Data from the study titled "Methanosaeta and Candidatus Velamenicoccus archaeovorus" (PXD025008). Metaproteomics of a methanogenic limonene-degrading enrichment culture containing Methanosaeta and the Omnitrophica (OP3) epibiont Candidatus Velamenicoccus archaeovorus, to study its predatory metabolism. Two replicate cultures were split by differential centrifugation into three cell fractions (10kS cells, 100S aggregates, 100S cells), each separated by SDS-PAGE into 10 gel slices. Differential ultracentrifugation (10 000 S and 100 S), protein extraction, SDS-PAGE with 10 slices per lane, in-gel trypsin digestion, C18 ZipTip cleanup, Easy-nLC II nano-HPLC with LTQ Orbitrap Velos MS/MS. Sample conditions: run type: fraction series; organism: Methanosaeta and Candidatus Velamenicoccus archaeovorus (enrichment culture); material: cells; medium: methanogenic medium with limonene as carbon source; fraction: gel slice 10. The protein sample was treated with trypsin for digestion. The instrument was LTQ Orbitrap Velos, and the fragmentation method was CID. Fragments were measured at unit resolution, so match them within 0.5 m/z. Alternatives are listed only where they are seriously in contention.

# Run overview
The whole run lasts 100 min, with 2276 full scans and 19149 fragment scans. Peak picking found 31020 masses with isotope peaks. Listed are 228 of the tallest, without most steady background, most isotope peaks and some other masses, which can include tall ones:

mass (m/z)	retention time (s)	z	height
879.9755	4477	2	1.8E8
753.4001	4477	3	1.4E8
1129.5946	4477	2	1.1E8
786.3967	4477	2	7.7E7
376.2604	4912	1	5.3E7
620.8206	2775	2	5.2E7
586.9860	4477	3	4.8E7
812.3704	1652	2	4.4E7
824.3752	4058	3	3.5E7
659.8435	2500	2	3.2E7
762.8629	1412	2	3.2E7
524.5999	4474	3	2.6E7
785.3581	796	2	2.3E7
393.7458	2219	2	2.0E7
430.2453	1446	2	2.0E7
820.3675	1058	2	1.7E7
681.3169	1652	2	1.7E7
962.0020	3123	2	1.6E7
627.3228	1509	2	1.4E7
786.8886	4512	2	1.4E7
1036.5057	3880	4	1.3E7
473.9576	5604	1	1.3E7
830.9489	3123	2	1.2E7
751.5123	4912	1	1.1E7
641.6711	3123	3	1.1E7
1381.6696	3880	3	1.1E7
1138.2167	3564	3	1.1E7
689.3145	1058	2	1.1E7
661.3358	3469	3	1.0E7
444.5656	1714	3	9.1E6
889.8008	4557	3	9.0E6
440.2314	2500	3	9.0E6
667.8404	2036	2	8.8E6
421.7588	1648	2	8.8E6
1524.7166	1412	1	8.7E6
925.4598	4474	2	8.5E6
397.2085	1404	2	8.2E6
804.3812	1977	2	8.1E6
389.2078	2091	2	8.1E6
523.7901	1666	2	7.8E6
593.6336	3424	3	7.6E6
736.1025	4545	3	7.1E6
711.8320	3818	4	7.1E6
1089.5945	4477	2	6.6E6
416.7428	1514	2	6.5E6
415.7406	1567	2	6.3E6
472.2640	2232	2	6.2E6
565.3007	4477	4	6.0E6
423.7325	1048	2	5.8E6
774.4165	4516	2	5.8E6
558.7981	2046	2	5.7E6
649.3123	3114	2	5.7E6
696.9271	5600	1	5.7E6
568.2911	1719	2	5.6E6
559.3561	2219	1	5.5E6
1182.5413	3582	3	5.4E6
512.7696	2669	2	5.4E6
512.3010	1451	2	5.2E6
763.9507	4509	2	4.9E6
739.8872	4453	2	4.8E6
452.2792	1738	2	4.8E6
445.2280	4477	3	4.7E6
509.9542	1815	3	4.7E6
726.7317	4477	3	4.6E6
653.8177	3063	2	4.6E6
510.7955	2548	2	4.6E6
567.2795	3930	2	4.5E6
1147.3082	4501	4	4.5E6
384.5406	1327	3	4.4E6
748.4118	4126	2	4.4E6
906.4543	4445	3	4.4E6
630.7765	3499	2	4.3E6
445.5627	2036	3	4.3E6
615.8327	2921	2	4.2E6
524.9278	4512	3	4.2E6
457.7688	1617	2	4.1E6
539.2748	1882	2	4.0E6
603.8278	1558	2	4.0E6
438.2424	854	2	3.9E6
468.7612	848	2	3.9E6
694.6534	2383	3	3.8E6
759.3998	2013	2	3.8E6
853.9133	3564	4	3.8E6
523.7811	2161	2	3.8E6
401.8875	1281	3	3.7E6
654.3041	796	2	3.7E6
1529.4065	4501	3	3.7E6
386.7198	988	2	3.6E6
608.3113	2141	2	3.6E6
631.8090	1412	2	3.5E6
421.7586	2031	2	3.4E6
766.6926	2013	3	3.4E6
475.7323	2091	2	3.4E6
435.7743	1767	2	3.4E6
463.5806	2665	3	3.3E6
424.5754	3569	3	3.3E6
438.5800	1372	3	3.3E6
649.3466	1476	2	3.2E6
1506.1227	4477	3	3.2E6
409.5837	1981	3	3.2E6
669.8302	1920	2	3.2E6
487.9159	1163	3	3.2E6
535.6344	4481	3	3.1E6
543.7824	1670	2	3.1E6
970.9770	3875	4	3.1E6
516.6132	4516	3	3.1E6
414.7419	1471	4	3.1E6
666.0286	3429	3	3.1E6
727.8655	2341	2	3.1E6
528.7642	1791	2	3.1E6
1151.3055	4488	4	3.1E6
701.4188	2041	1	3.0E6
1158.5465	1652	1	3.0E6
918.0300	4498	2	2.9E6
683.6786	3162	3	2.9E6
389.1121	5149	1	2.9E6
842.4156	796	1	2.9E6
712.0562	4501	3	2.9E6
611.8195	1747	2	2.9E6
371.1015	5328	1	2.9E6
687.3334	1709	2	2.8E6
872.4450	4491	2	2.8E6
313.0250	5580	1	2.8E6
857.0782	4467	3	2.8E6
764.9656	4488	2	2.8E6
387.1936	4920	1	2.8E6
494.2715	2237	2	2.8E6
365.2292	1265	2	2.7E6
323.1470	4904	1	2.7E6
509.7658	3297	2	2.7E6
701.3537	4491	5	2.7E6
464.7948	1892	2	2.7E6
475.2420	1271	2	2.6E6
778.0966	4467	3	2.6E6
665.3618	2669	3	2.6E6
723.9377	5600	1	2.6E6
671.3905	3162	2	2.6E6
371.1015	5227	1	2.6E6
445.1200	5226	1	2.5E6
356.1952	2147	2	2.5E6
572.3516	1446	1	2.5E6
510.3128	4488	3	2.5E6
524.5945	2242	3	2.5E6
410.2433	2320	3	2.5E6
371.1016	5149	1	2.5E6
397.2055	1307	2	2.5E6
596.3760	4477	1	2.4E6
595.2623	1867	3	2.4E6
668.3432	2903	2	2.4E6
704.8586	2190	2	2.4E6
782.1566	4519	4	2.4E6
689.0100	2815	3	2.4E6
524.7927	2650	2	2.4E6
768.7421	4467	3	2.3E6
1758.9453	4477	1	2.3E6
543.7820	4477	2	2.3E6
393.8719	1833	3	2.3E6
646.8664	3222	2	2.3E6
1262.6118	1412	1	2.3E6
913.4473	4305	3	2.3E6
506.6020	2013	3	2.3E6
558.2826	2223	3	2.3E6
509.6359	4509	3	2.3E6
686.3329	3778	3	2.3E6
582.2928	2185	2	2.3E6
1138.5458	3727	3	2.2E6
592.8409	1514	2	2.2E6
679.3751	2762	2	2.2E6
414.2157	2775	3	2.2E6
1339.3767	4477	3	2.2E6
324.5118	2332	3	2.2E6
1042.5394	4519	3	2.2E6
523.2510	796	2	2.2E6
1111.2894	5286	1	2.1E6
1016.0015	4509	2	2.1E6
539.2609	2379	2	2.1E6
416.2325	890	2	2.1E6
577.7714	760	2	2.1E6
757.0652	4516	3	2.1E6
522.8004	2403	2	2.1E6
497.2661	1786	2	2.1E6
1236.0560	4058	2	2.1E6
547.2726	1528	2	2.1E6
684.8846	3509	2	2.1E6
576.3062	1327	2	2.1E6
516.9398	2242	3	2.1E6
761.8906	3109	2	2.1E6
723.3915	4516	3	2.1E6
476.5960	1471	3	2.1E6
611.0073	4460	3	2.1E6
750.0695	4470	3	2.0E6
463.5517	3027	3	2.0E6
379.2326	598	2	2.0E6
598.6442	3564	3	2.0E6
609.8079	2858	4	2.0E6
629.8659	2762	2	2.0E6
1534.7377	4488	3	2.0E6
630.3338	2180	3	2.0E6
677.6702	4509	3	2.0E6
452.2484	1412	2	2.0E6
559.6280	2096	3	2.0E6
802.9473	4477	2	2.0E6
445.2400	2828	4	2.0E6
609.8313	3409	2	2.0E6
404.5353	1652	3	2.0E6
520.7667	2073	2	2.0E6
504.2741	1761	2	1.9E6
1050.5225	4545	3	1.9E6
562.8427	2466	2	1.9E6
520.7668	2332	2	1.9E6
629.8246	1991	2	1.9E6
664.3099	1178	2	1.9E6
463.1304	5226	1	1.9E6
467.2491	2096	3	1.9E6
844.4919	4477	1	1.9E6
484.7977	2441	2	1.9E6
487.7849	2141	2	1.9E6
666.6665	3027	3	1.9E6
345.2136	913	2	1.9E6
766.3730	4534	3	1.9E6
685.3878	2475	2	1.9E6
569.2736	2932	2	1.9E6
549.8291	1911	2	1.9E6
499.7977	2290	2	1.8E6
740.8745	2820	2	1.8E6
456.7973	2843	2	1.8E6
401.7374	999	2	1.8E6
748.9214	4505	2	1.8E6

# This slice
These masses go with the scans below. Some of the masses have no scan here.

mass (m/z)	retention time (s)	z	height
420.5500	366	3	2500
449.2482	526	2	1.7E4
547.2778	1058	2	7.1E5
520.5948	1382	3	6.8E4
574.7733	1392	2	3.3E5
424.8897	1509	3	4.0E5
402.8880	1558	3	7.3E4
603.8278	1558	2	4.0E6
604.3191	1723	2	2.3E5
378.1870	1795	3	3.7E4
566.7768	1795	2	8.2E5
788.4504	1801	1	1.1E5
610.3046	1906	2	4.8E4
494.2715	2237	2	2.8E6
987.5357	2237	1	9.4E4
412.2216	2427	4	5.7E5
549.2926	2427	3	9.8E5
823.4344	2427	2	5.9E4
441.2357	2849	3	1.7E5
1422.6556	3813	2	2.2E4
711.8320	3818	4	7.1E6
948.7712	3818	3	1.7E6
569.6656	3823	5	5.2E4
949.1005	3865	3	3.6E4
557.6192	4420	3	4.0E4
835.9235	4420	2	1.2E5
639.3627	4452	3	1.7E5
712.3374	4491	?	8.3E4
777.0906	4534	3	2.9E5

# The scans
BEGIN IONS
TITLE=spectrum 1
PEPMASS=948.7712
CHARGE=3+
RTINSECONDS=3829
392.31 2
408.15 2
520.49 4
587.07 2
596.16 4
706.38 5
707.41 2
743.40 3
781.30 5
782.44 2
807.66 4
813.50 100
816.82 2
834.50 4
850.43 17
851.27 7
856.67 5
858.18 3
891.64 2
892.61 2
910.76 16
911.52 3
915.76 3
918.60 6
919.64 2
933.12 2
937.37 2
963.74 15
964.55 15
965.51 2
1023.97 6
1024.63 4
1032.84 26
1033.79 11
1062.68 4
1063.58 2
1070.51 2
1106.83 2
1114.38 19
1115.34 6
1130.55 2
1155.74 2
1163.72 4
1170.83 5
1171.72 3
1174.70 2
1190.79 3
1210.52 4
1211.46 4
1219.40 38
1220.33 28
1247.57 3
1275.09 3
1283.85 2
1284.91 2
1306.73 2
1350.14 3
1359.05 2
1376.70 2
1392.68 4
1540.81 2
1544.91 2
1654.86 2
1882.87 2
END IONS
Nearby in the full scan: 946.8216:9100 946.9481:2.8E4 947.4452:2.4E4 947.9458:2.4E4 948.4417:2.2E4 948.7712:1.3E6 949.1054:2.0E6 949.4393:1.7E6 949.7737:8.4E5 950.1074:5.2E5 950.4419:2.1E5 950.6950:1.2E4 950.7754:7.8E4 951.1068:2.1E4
First choice: DYEPLYHPDYVFDQVEQADKTGSK, probability 99%
Explained peaks: 813.50 [y21^3]; 1219.40 [y21^2]; 1032.84 [y18^2]; 1114.38 [y19^2]; 850.43 [y22-H2O^3]; 910.76 [y23^3]; 963.74 [y9]; 918.60 [b7]; 781.30 [b6]; 1170.83 [y20^2]; 706.38 [y7]; 834.50 [y8]; 520.49 [y5]; 1062.68 [y10]; 596.16 [y11^2]; 1392.68 [b11]; 858.18 [y15^2]; 915.76 [y16^2]; 1190.79 [y11]; 392.31 [y4]; 782.44 [b6+i]; 919.64 [b7+i]; 1654.86 [b13]; 1283.85 [y22^2]; 408.15 [b3]; 707.41 [y7+i]; 1063.58 [y10+i]; 1130.55 [b9]

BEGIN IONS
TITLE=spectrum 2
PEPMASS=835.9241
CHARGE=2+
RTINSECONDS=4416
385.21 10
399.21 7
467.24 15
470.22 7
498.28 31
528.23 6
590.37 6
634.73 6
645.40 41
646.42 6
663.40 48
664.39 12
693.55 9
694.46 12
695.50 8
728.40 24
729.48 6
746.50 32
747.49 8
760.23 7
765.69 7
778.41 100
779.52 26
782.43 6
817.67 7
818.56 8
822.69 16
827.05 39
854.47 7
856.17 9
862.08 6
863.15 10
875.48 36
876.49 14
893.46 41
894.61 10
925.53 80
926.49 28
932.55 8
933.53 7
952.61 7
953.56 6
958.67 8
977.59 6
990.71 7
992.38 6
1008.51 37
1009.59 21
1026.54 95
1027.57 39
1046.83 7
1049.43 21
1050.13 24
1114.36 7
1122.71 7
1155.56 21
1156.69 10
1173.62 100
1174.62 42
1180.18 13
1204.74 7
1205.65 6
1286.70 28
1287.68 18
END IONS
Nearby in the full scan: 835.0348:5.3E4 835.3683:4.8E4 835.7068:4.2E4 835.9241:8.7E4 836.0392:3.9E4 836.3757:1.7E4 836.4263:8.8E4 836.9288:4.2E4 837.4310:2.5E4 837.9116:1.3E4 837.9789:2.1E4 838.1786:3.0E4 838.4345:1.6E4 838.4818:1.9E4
First choice: ADVVLFTFDPVYER, probability 99%
Explained peaks: 1173.62 [y9]; 778.41 [y6]; 1026.54 [y8]; 925.53 [y7]; 663.40 [y5]; 1174.62 [y9+i]; 645.40 [b6]; 893.46 [b8]; 1027.57 [y8+i]; 827.05 [p-H2O^2]; 1008.51 [b9]; 875.48 [b8-H2O]; 746.50 [b7]; 498.28 [b5]; 1286.70 [y10]; 926.49 [y7+i]; 779.52 [y6+i]; 728.40 [b7-H2O]; 1155.56 [y9-H2O]; 1009.59 [b9+i]; 1287.68 [y10+i]; 467.24 [y3]; 876.49 [b8-H2O+i]; 664.39 [y5+i]; 894.61 [b8+i]; 1156.69 [y9-H2O+i]; 385.21 [b4]; 693.55 [y11^2]; 747.49 [b7+i]; 1204.74 [b11]; 1205.65 [b11+i]; 729.48 [b7-H2O+i]

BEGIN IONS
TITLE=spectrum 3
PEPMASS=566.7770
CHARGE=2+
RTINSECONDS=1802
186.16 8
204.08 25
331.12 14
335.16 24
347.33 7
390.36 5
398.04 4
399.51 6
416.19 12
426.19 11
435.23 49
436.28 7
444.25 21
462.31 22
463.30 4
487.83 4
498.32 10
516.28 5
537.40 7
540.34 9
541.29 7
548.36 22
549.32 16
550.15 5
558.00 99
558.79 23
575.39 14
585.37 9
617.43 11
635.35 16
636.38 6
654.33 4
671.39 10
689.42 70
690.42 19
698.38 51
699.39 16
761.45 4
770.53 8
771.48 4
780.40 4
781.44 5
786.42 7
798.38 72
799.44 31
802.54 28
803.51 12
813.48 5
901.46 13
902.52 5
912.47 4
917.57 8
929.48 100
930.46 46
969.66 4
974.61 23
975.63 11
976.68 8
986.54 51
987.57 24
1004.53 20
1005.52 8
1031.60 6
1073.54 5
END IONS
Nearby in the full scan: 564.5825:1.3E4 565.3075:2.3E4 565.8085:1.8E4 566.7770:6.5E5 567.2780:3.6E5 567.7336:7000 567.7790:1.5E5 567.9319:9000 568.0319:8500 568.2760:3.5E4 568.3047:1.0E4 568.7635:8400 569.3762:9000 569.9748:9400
First choice: RYDISYMGK, probability 99%
Explained peaks: 929.48 [b7]; 558.00 [p-H2O^2]; 798.38 [b6]; 986.54 [b8]; 698.38 [y6]; 435.23 [b3]; 930.46 [b7+i]; 799.44 [b6+i]; 204.08 [y2]; 335.16 [y3]; 987.57 [b8+i]; 548.36 [b4]; 699.39 [y6+i]; 635.35 [b5]; 901.46 [a7]; 617.43 [b5-H2O]; 498.32 [y4]; 585.37 [y5]; 186.16 [y2-H2O]; 436.28 [b3+i]; 636.38 [b5+i]; 813.48 [y7]; 781.44 [b6-NH3]; 780.40 [b6-H2O]; 912.47 [b7-NH3]

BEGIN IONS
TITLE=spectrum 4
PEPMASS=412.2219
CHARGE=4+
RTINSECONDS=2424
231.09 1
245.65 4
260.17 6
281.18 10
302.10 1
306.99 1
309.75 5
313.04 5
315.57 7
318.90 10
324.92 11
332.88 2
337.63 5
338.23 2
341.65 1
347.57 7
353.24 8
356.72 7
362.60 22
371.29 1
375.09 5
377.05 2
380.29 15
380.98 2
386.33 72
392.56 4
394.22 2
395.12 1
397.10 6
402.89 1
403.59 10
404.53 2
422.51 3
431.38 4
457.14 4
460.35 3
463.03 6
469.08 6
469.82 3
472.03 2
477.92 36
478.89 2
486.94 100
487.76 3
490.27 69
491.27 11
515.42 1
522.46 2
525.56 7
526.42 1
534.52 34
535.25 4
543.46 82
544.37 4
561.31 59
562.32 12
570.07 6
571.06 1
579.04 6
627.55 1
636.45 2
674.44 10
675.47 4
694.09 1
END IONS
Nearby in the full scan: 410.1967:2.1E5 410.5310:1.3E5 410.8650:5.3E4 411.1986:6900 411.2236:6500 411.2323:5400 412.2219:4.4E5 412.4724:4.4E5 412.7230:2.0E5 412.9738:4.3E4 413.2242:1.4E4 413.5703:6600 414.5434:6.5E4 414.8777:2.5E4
First choice: EKEKDLTQLADDIK, probability 99%
Explained peaks: 486.94 [b8^2]; 543.46 [b9^2]; 386.33 [b10^3]; 490.27 [y4]; 561.31 [y5]; 477.92 [b8-H2O^2]; 534.52 [b9-H2O^2]; 362.60 [b9^3]; 562.32 [y5+i]; 324.92 [b8^3]; 491.27 [y4+i]; 674.44 [y6]; 281.18 [y5^2]; 260.17 [y2]; 675.47 [y6+i]

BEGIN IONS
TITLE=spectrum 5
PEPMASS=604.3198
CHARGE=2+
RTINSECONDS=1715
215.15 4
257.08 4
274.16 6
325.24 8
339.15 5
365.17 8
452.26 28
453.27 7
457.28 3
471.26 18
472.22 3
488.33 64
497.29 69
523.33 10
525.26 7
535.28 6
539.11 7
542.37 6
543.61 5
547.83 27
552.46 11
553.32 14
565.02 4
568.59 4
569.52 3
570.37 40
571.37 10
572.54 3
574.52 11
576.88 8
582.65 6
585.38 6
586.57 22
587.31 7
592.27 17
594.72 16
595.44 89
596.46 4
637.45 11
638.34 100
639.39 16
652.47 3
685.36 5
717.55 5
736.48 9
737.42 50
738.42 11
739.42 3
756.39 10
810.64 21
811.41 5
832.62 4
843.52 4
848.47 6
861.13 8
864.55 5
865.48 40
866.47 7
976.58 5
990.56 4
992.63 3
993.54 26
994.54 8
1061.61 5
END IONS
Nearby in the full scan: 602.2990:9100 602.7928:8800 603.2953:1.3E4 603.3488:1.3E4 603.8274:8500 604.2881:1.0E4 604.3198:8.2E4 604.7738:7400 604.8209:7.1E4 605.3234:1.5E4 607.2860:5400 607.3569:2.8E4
First choice: LTQQVN[+0.9840]ASFAK, probability 99%
Explained peaks: 638.34 [y6]; 595.44 [p-H2O^2]; 497.29 [y9^2]; 488.33 [y9-H2O^2]; 737.42 [y7]; 570.37 [b5]; 865.48 [y8]; 452.26 [y4]; 547.83 [y10^2]; 993.54 [y9]; 471.26 [b4]; 639.39 [y6+i]; 553.32 [b5-NH3]; 523.33 [y5]; 571.37 [b5+i]; 756.39 [b7]; 325.24 [b3-H2O]; 365.17 [y3]; 994.54 [y9+i]; 866.47 [y8+i]; 848.47 [y8-NH3]; 542.37 [a5]; 685.36 [b6]; 1061.61 [b10]; 976.58 [y9-NH3]; 843.52 [b8]; 990.56 [b9]; 215.15 [b2]; 472.22 [b4+i]

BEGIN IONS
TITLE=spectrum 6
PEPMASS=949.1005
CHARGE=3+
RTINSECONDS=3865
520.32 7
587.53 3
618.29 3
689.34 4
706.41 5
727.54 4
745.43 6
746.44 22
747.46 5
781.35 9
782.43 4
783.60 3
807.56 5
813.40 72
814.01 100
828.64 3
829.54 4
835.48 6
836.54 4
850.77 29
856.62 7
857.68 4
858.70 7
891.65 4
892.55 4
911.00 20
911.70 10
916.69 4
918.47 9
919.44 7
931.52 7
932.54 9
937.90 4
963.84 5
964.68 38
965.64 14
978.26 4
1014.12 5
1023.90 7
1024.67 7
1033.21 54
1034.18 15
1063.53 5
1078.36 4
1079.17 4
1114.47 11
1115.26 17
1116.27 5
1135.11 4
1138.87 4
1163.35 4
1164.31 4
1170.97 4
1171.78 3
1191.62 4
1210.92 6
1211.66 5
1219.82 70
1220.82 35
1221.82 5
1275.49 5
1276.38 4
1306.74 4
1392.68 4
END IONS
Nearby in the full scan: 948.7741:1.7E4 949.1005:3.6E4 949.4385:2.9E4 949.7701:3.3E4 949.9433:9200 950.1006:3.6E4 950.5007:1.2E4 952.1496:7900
Compared with scan 1, the neutral mass is about 0.99 Da heavier. Recurring here: scan 1's b11, y5, y7, y18^2, y19^2, y21^2, y21^3 and y23^3.
First choice: DYEPLYHPDYVFDQVEQ[+0.9840]ADKTGSK, probability 55%; DYEPLYHPDYVFDQ[+0.9840]VEQADKTGSK, probability 35%
Explained peaks for the leading candidate: 813.40 [y21^3]; 1219.82 [y21^2]; 1033.21 [y18^2]; 964.68 [y17^2 or y9]; 850.77 [y22-H2O^3 or y22-NH3^3]; 911.00 [y23^3]; 1114.47 [y19^2]; 781.35 [b6]; 918.47 [b7]; 932.54 [b15-H2O^2]; 520.32 [y5]; 835.48 [y8]; 1063.53 [y10]; 706.41 [y7]; 836.54 [y8+i]; 727.54 [y13^2]; 1392.68 [b11]; 1191.62 [y11]; 782.43 [b6+i]; 618.29 [b5]

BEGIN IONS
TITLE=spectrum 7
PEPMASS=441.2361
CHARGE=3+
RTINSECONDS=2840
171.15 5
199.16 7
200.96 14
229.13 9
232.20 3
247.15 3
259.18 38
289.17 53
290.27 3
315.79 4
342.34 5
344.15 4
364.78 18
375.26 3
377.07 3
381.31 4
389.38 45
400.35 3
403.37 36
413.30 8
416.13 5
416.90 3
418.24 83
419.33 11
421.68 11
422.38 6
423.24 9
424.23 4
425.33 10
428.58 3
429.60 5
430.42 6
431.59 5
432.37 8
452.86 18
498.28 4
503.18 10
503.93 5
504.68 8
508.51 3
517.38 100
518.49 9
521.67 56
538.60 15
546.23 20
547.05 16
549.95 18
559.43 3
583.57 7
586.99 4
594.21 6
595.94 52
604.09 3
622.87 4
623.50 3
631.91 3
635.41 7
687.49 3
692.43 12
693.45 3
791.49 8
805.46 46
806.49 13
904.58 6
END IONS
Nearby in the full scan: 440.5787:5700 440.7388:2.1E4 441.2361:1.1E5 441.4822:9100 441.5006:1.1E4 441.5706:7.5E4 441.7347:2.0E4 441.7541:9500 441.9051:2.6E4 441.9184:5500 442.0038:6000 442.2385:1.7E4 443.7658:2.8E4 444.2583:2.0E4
First choice: MDKFLGIVEGGR, probability 99%
Explained peaks: 517.38 [y5 or b9^2]; 418.24 [y4]; 289.17 [y3]; 595.94 [y11^2]; 805.46 [b7]; 259.18 [y5^2]; 403.37 [b7^2]; 546.23 [b10^2]; 452.86 [b8^2]; 538.60 [y10^2]; 806.49 [b7+i]; 692.43 [b6]; 419.33 [y4+i]; 229.13 [b2-H2O]; 635.41 [b5]; 904.58 [b8]; 344.15 [y7^2]; 315.79 [y6^2]; 247.15 [b2]; 687.49 [y7]; 232.20 [y2]; 375.26 [b3]; 693.45 [b6+i]

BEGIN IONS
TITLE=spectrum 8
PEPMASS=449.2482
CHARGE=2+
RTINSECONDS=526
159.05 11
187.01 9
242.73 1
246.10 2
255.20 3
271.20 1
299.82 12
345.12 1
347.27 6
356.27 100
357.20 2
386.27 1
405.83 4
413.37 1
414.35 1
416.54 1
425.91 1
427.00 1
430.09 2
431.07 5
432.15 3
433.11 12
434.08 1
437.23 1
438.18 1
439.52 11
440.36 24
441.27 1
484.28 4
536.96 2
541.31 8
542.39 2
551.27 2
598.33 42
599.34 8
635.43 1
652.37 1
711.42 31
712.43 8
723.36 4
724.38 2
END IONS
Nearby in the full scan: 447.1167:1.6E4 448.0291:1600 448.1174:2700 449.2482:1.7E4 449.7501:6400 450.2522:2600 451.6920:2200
First choice: SVIGGHTAR, probability 99%
Explained peaks: 356.27 [y7^2]; 598.33 [y6]; 711.42 [y7]; 440.36 [p-H2O^2]; 299.82 [y6^2]; 159.05 [a2]; 187.01 [b2]; 541.31 [y5]; 712.43 [y7+i]; 599.34 [y6+i]; 347.27 [y3]; 405.83 [y8^2]; 723.36 [b8]; 484.28 [y4]; 357.20 [b4]; 724.38 [b8+i]; 542.39 [y5+i]

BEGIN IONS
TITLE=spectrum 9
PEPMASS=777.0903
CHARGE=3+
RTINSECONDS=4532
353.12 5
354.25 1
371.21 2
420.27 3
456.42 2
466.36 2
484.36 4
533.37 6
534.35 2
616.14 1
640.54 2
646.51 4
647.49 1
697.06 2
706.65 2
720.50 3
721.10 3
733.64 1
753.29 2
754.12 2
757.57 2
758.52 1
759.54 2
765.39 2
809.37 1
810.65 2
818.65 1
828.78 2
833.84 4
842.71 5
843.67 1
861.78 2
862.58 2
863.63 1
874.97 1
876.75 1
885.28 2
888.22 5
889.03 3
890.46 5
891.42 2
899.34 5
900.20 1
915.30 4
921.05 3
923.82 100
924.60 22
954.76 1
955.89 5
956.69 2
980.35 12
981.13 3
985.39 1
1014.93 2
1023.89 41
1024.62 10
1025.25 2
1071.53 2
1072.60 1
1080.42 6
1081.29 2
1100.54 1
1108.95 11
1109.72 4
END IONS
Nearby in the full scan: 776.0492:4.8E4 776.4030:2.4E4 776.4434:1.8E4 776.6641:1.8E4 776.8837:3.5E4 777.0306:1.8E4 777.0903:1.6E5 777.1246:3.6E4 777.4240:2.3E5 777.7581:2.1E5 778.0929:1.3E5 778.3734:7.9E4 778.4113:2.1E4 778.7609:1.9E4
First choice: IGISLPENLLNKFDEIIMNR, probability 99%
Explained peaks: 923.82 [y15^2]; 1023.89 [y17^2]; 980.35 [y16^2]; 1108.95 [y19^2]; 533.37 [y4]; 890.46 [y7]; 842.71 [b15^2]; 484.36 [b5]; 646.51 [y5]; 420.27 [y3]; 371.21 [b4]; 534.35 [y4+i]; 466.36 [b5-H2O]; 891.42 [y7+i]; 647.49 [y5+i]

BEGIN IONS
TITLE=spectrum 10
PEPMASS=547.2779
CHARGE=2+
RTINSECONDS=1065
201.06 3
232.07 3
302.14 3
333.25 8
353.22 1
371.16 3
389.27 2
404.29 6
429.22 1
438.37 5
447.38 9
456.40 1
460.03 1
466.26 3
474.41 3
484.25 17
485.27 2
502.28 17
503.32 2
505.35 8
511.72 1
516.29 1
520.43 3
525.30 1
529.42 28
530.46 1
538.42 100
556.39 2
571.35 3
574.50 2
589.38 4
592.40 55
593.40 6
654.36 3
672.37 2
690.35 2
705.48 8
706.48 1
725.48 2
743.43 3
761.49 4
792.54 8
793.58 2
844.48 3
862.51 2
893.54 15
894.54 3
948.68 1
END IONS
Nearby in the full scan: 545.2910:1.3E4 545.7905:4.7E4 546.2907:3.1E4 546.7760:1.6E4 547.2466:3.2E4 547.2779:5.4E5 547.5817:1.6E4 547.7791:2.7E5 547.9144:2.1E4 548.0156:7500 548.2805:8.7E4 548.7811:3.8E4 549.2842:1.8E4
First choice: AETSISTATGR, probability 99%
Explained peaks: 538.42 [p-H2O^2]; 592.40 [y6]; 484.25 [b5-H2O]; 502.28 [b5]; 893.54 [y9]; 447.38 [y9^2]; 792.54 [y8]; 705.48 [y7]; 505.35 [y5]; 333.25 [y3]; 404.29 [y4]; 593.40 [y6+i]; 761.49 [b8]; 589.38 [b6]; 743.43 [b8-H2O]; 302.14 [b3]; 894.54 [y9+i]; 371.16 [b4-H2O]; 474.41 [a5]; 201.06 [b2]; 844.48 [b9-H2O]; 232.07 [y2]; 571.35 [b6-H2O]; 389.27 [b4]; 862.51 [b9]; 574.50 [y6-H2O]; 503.32 [b5+i]; 672.37 [b7-H2O]; 485.27 [b5-H2O+i]; 793.58 [y8+i]; 706.48 [y7+i]

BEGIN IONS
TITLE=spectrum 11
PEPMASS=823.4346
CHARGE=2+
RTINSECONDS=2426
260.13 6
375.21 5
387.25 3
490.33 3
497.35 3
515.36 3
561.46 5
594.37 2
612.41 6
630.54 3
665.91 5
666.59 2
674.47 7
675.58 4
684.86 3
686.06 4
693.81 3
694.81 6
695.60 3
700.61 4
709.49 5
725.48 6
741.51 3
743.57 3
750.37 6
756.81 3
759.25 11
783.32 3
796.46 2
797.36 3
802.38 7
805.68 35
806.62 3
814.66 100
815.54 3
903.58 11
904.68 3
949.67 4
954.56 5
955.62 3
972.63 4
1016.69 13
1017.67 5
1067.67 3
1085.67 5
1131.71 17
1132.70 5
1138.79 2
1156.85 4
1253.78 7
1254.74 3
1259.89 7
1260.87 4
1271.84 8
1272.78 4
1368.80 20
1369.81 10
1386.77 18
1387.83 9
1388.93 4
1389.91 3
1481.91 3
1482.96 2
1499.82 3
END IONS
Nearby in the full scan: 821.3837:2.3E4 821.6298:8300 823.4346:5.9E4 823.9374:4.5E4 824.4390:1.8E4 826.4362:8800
The same neutral mass as scan 4, in a different charge state and at about the same time. The peaks in common include that scan's y2, y4, y5 and y6.
First choice: EKEKDLTQLADDIK, probability 99%
Explained peaks: 814.66 [p-H2O^2]; 1368.80 [b12-H2O]; 1386.77 [b12]; 1131.71 [y10]; 1016.69 [y9]; 903.58 [y8]; 759.25 [y13^2]; 1387.83 [b12+i]; 1271.84 [b11]; 1253.78 [b11-H2O]; 802.38 [y7]; 674.47 [y6]; 1259.89 [y11]; 612.41 [b5-H2O]; 260.13 [y2]; 725.48 [b6-H2O]; 561.46 [y5]; 1132.70 [y10+i]; 375.21 [y3]; 954.56 [b8-H2O]; 1085.67 [b9]; 1017.67 [y9+i]; 1156.85 [b10]; 1272.78 [b11+i]; 972.63 [b8]; 1260.87 [y11+i]; 675.58 [y6+i]; 1481.91 [b13-H2O]; 497.35 [b4-H2O]; 490.33 [y4]; 743.57 [b6]; 387.25 [b3]; 1067.67 [b9-H2O]; 904.68 [y8+i]; 515.36 [b4]; 1138.79 [b10-H2O]

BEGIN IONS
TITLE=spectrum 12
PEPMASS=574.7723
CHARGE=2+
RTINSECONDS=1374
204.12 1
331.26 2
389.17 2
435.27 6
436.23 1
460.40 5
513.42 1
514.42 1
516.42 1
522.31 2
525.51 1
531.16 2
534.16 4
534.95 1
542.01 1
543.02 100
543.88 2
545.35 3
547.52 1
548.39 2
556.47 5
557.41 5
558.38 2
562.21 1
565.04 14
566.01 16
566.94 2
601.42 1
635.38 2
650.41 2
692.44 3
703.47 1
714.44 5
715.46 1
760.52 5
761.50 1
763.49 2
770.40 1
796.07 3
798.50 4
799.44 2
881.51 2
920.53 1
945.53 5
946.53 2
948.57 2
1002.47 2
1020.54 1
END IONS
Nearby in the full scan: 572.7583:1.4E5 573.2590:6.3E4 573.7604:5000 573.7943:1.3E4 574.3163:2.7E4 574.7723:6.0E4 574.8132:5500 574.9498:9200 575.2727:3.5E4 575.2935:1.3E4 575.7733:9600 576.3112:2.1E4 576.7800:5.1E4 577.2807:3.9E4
Compared with scan 3, this peptide measures about 15.99 Da heavier. Shared peaks include scan 3's b3, b4 and b6. Moved by the same mass: scan 3's b7 to 945.53, y6 to 714.44.
First choice: RYDISYM[+15.9949]GK, probability 90%
Explained peaks: 566.01 [p-H2O^2]; 435.27 [b3]; 714.44 [y6]; 945.53 [b7]; 798.50 [b6]; 548.39 [b4]; 799.44 [b6+i]; 946.53 [b7+i]; 715.46 [y6+i]; 436.23 [b3+i]

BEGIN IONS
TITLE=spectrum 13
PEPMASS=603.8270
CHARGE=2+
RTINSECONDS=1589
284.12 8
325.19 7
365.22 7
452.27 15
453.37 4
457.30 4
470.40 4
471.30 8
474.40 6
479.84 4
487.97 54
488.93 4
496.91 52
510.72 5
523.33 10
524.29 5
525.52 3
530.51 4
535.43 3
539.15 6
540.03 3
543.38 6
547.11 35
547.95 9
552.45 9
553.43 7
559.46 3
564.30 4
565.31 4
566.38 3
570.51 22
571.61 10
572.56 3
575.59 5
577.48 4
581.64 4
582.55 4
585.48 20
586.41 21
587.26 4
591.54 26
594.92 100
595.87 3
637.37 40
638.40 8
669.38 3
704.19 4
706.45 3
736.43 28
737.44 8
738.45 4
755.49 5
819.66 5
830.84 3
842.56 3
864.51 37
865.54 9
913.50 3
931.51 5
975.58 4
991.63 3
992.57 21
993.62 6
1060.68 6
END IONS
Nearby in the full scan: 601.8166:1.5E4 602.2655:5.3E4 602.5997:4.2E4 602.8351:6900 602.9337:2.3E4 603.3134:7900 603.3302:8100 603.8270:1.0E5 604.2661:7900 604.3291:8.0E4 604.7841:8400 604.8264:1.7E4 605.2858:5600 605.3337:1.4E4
Relative to scan 5, this peptide measures about 0.99 Da lighter. Recurring here: scan 5's b4, b5, y3, y4, y5 and y9^2.
First choice: LTQQVNASFAK, probability 99%
Explained peaks: 594.92 [p-H2O^2]; 487.97 [y9-H2O^2]; 496.91 [y9^2]; 637.37 [y6]; 864.51 [y8]; 547.11 [y10^2]; 736.43 [y7]; 570.51 [b5]; 992.57 [y9]; 452.27 [y4]; 571.61 [b5+i]; 523.33 [y5]; 865.54 [y8+i]; 552.45 [b5-H2O]; 638.40 [y6+i]; 471.30 [b4]; 365.22 [y3]; 325.19 [b3-H2O]; 993.62 [y9+i]; 1060.68 [b10]; 755.49 [b7]; 975.58 [y9-NH3]; 842.56 [b8]

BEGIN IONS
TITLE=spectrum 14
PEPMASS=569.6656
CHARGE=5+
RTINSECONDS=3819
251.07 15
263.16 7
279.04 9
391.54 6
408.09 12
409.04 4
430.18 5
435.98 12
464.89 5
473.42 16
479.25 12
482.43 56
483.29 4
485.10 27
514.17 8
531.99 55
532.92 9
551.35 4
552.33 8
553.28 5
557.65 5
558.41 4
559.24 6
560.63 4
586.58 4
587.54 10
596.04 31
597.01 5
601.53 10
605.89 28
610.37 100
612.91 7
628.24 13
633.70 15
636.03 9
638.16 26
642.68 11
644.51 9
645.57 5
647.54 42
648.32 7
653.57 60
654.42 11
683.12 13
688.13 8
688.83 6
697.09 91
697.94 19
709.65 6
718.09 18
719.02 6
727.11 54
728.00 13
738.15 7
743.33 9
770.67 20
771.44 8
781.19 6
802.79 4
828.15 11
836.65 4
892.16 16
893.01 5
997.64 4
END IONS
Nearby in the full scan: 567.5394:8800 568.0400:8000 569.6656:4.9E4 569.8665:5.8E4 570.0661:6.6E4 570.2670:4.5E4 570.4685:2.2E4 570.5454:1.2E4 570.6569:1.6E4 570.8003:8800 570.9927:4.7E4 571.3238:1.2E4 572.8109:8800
First choice: DYEPLYHPDYVFDQVEQADKTGSK, probability 99%
Explained peaks: 697.09 [b11^2]; 653.57 [y12^2]; 482.43 [y9^2]; 531.99 [y10^2]; 727.11 [y13^2]; 647.54 [b10^2]; 596.04 [y11^2]; 485.10 [y13^3]; 770.67 [b12^2]; 892.16 [b14^2]; 251.07 [a2]; 408.09 [b3]; 435.98 [y12^3]; 828.15 [b13^2]; 743.33 [y19^3]; 644.51 [y12-H2O^2]; 279.04 [b2]; 409.04 [b3+i]

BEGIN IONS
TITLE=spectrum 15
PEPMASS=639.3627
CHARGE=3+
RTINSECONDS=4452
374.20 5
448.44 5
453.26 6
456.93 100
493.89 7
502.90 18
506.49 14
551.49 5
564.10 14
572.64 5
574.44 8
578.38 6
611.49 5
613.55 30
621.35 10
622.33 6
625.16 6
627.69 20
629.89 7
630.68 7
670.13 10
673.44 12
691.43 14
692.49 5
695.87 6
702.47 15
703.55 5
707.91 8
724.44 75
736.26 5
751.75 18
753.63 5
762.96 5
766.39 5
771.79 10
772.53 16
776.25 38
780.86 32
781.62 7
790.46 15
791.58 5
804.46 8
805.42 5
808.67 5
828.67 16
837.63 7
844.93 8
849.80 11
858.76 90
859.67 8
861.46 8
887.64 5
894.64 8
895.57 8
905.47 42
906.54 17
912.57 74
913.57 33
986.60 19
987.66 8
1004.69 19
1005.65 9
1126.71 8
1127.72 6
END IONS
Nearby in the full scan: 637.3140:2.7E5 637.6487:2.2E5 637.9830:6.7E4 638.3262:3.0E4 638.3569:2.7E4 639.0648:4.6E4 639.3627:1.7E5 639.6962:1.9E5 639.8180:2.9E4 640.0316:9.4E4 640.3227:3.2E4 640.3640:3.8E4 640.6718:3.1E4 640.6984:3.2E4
First choice: TVTLYLVDVPLQEALNK, probability 99%
Explained peaks: 456.93 [y8^2]; 858.76 [y15^2]; 912.57 [y8]; 905.47 [b8]; 913.57 [y8+i]; 613.55 [y11^2]; 1004.69 [b9]; 986.60 [b9-H2O]; 751.75 [y13^2]; 502.90 [b9^2]; 906.54 [b8+i]; 828.67 [b15^2]; 702.47 [y6]; 790.46 [b7]; 691.43 [b6]; 564.10 [y10^2]; 506.49 [y9^2]; 673.44 [b6-H2O]; 670.13 [y12^2]; 1005.65 [b9+i]; 574.44 [y5]; 987.66 [b9-H2O+i]; 1126.71 [y10]; 493.89 [b9-H2O^2]; 453.26 [b8^2]; 578.38 [b5]; 1127.72 [y10+i]; 762.96 [b14-H2O^2]; 551.49 [b10^2]; 703.55 [y6+i]; 791.58 [b7+i]; 374.20 [y3]; 692.49 [b6+i]

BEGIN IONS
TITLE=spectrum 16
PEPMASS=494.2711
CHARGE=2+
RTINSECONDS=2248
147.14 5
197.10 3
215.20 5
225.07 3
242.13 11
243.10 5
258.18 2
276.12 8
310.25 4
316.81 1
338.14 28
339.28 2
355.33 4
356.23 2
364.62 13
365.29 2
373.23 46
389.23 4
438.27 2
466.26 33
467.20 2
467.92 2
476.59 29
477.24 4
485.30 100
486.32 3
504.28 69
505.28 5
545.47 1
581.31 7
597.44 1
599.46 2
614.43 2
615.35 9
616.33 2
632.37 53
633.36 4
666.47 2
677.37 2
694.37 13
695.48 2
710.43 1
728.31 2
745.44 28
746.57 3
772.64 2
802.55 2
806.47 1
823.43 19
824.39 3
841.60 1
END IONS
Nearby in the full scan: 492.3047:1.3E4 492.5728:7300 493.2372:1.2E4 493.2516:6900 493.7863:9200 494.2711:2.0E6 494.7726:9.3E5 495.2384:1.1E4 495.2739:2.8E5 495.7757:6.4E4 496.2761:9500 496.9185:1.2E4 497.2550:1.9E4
First choice: EILQDIEK, probability 99%
Explained peaks: 485.30 [p-H2O^2]; 504.28 [y4]; 632.37 [y5]; 373.23 [y6^2]; 466.26 [b4-H2O]; 745.44 [y6]; 338.14 [b3-H2O]; 823.43 [b7-H2O]; 694.37 [b6-H2O]; 615.35 [y5-NH3]; 276.12 [y2]; 581.31 [b5-H2O]; 243.10 [b2]; 505.28 [y4+i]; 215.20 [a2]; 147.14 [y1]; 633.36 [y5+i]; 389.23 [y3]; 746.57 [y6+i]; 225.07 [b2-H2O]; 728.31 [y6-NH3]; 258.18 [y2-H2O]; 356.23 [b3]; 695.48 [b6-H2O+i]; 616.33 [y5-NH3+i]

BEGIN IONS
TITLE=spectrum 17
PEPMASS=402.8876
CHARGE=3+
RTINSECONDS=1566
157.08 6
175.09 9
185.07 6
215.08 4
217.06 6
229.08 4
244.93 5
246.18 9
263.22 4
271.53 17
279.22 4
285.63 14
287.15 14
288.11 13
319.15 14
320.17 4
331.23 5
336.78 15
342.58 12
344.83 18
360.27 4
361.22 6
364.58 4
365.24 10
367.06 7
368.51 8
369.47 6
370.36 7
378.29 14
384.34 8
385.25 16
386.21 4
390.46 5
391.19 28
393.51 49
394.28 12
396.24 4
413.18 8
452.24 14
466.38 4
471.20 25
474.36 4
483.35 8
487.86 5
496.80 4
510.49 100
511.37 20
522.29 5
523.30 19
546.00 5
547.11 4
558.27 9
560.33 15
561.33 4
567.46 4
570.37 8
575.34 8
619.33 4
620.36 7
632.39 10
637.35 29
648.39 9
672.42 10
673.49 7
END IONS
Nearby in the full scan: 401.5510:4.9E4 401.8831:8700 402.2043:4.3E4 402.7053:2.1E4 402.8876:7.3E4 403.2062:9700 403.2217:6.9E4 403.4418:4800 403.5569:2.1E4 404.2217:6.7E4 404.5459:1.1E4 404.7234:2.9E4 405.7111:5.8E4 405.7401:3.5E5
The same neutral mass as scan 13, in a different charge state and at about the same time. Recurring here: scan 13's b4, b5, y3, y4, y5, y6 and y9^2.
First choice: LTQQVNASFAK, probability 99%
Explained peaks: 637.35 [y6]; 471.20 [b4]; 523.30 [y5]; 285.63 [b5^2]; 378.29 [b7^2]; 319.15 [y6^2]; 452.24 [y4]; 365.24 [y3]; 570.37 [b5]; 215.08 [b2]; 496.80 [y9^2]

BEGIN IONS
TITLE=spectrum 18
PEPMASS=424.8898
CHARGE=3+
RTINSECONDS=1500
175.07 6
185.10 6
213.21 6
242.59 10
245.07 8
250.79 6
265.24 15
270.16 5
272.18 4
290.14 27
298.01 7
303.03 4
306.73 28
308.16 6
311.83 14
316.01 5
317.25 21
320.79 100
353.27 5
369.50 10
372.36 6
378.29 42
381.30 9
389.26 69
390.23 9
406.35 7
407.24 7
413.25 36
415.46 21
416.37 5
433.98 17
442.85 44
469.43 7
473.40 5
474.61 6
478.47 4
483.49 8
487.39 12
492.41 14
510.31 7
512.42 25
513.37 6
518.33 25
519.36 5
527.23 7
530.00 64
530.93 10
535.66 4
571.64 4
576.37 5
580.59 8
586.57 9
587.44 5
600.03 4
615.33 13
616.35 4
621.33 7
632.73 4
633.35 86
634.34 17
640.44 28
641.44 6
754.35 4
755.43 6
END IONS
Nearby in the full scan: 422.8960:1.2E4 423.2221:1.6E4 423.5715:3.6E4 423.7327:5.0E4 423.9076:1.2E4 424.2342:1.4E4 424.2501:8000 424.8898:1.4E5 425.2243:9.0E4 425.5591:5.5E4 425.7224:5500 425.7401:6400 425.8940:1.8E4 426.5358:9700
First choice: IRELQDEVDR, probability 99%
Explained peaks: 320.79 [b5^2]; 633.35 [y5]; 389.26 [y3]; 442.85 [b7^2]; 378.29 [b6^2]; 640.44 [b5]; 290.14 [y2]; 518.33 [y4]; 512.42 [b4]; 317.25 [y5^2]; 433.98 [b7-H2O^2]; 634.34 [y5+i]; 311.83 [b5-H2O^2]; 492.41 [b8^2]; 615.33 [y5-H2O]; 369.50 [b6-H2O^2]; 390.23 [y3+i]; 381.30 [b3-H2O or y6^2]; 641.44 [b5+i]; 755.43 [b6]; 513.37 [b4+i]; 270.16 [b2]; 519.36 [y4+i]; 272.18 [y2-H2O]

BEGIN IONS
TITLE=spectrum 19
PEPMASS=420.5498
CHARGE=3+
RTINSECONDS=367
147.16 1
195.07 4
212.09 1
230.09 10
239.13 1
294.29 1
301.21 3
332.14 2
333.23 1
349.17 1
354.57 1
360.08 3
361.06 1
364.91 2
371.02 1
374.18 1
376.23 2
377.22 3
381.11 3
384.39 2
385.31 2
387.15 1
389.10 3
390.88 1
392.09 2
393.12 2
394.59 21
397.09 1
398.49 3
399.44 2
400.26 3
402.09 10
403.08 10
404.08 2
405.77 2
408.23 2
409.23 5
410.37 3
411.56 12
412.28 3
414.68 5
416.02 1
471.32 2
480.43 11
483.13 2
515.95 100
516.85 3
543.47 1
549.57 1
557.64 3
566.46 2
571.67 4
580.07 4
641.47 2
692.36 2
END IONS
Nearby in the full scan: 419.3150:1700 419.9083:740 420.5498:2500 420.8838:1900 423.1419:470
First choice: TQAESSAGRPQK, probability 75%
Explained peaks: 515.95 [y10^2]; 480.43 [y9^2]; 402.09 [a4]; 230.09 [b2]; 414.68 [p-H2O^3]; 580.07 [y11^2]; 301.21 [b3]

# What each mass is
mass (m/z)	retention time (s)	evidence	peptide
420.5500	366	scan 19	TQAESSAGRPQK (uncertain)
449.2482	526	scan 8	SVIGGHTAR
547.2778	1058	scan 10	AETSISTATGR
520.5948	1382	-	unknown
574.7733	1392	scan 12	RYDISYM[+15.9949]GK
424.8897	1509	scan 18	IRELQDEVDR
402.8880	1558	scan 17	LTQQVNASFAK
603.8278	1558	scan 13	LTQQVNASFAK
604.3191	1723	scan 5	LTQQVN[+0.9840]ASFAK
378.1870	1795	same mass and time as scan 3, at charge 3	RYDISYMGK
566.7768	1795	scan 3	RYDISYMGK
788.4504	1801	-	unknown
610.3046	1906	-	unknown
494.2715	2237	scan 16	EILQDIEK
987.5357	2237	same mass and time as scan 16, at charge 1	EILQDIEK
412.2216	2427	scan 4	EKEKDLTQLADDIK
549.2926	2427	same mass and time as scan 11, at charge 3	EKEKDLTQLADDIK
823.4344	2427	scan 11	EKEKDLTQLADDIK
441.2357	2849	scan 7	MDKFLGIVEGGR
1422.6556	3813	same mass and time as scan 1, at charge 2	DYEPLYHPDYVFDQVEQADKTGSK
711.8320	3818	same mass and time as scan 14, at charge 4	DYEPLYHPDYVFDQVEQADKTGSK
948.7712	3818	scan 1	DYEPLYHPDYVFDQVEQADKTGSK
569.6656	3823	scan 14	DYEPLYHPDYVFDQVEQADKTGSK
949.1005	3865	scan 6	DYEPLYHPDYVFDQVEQ[+0.9840]ADKTGSK (site uncertain)
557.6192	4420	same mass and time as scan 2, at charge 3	ADVVLFTFDPVYER
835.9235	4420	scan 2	ADVVLFTFDPVYER
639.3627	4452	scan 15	TVTLYLVDVPLQEALNK
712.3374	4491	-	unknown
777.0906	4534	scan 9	IGISLPENLLNKFDEIIMNR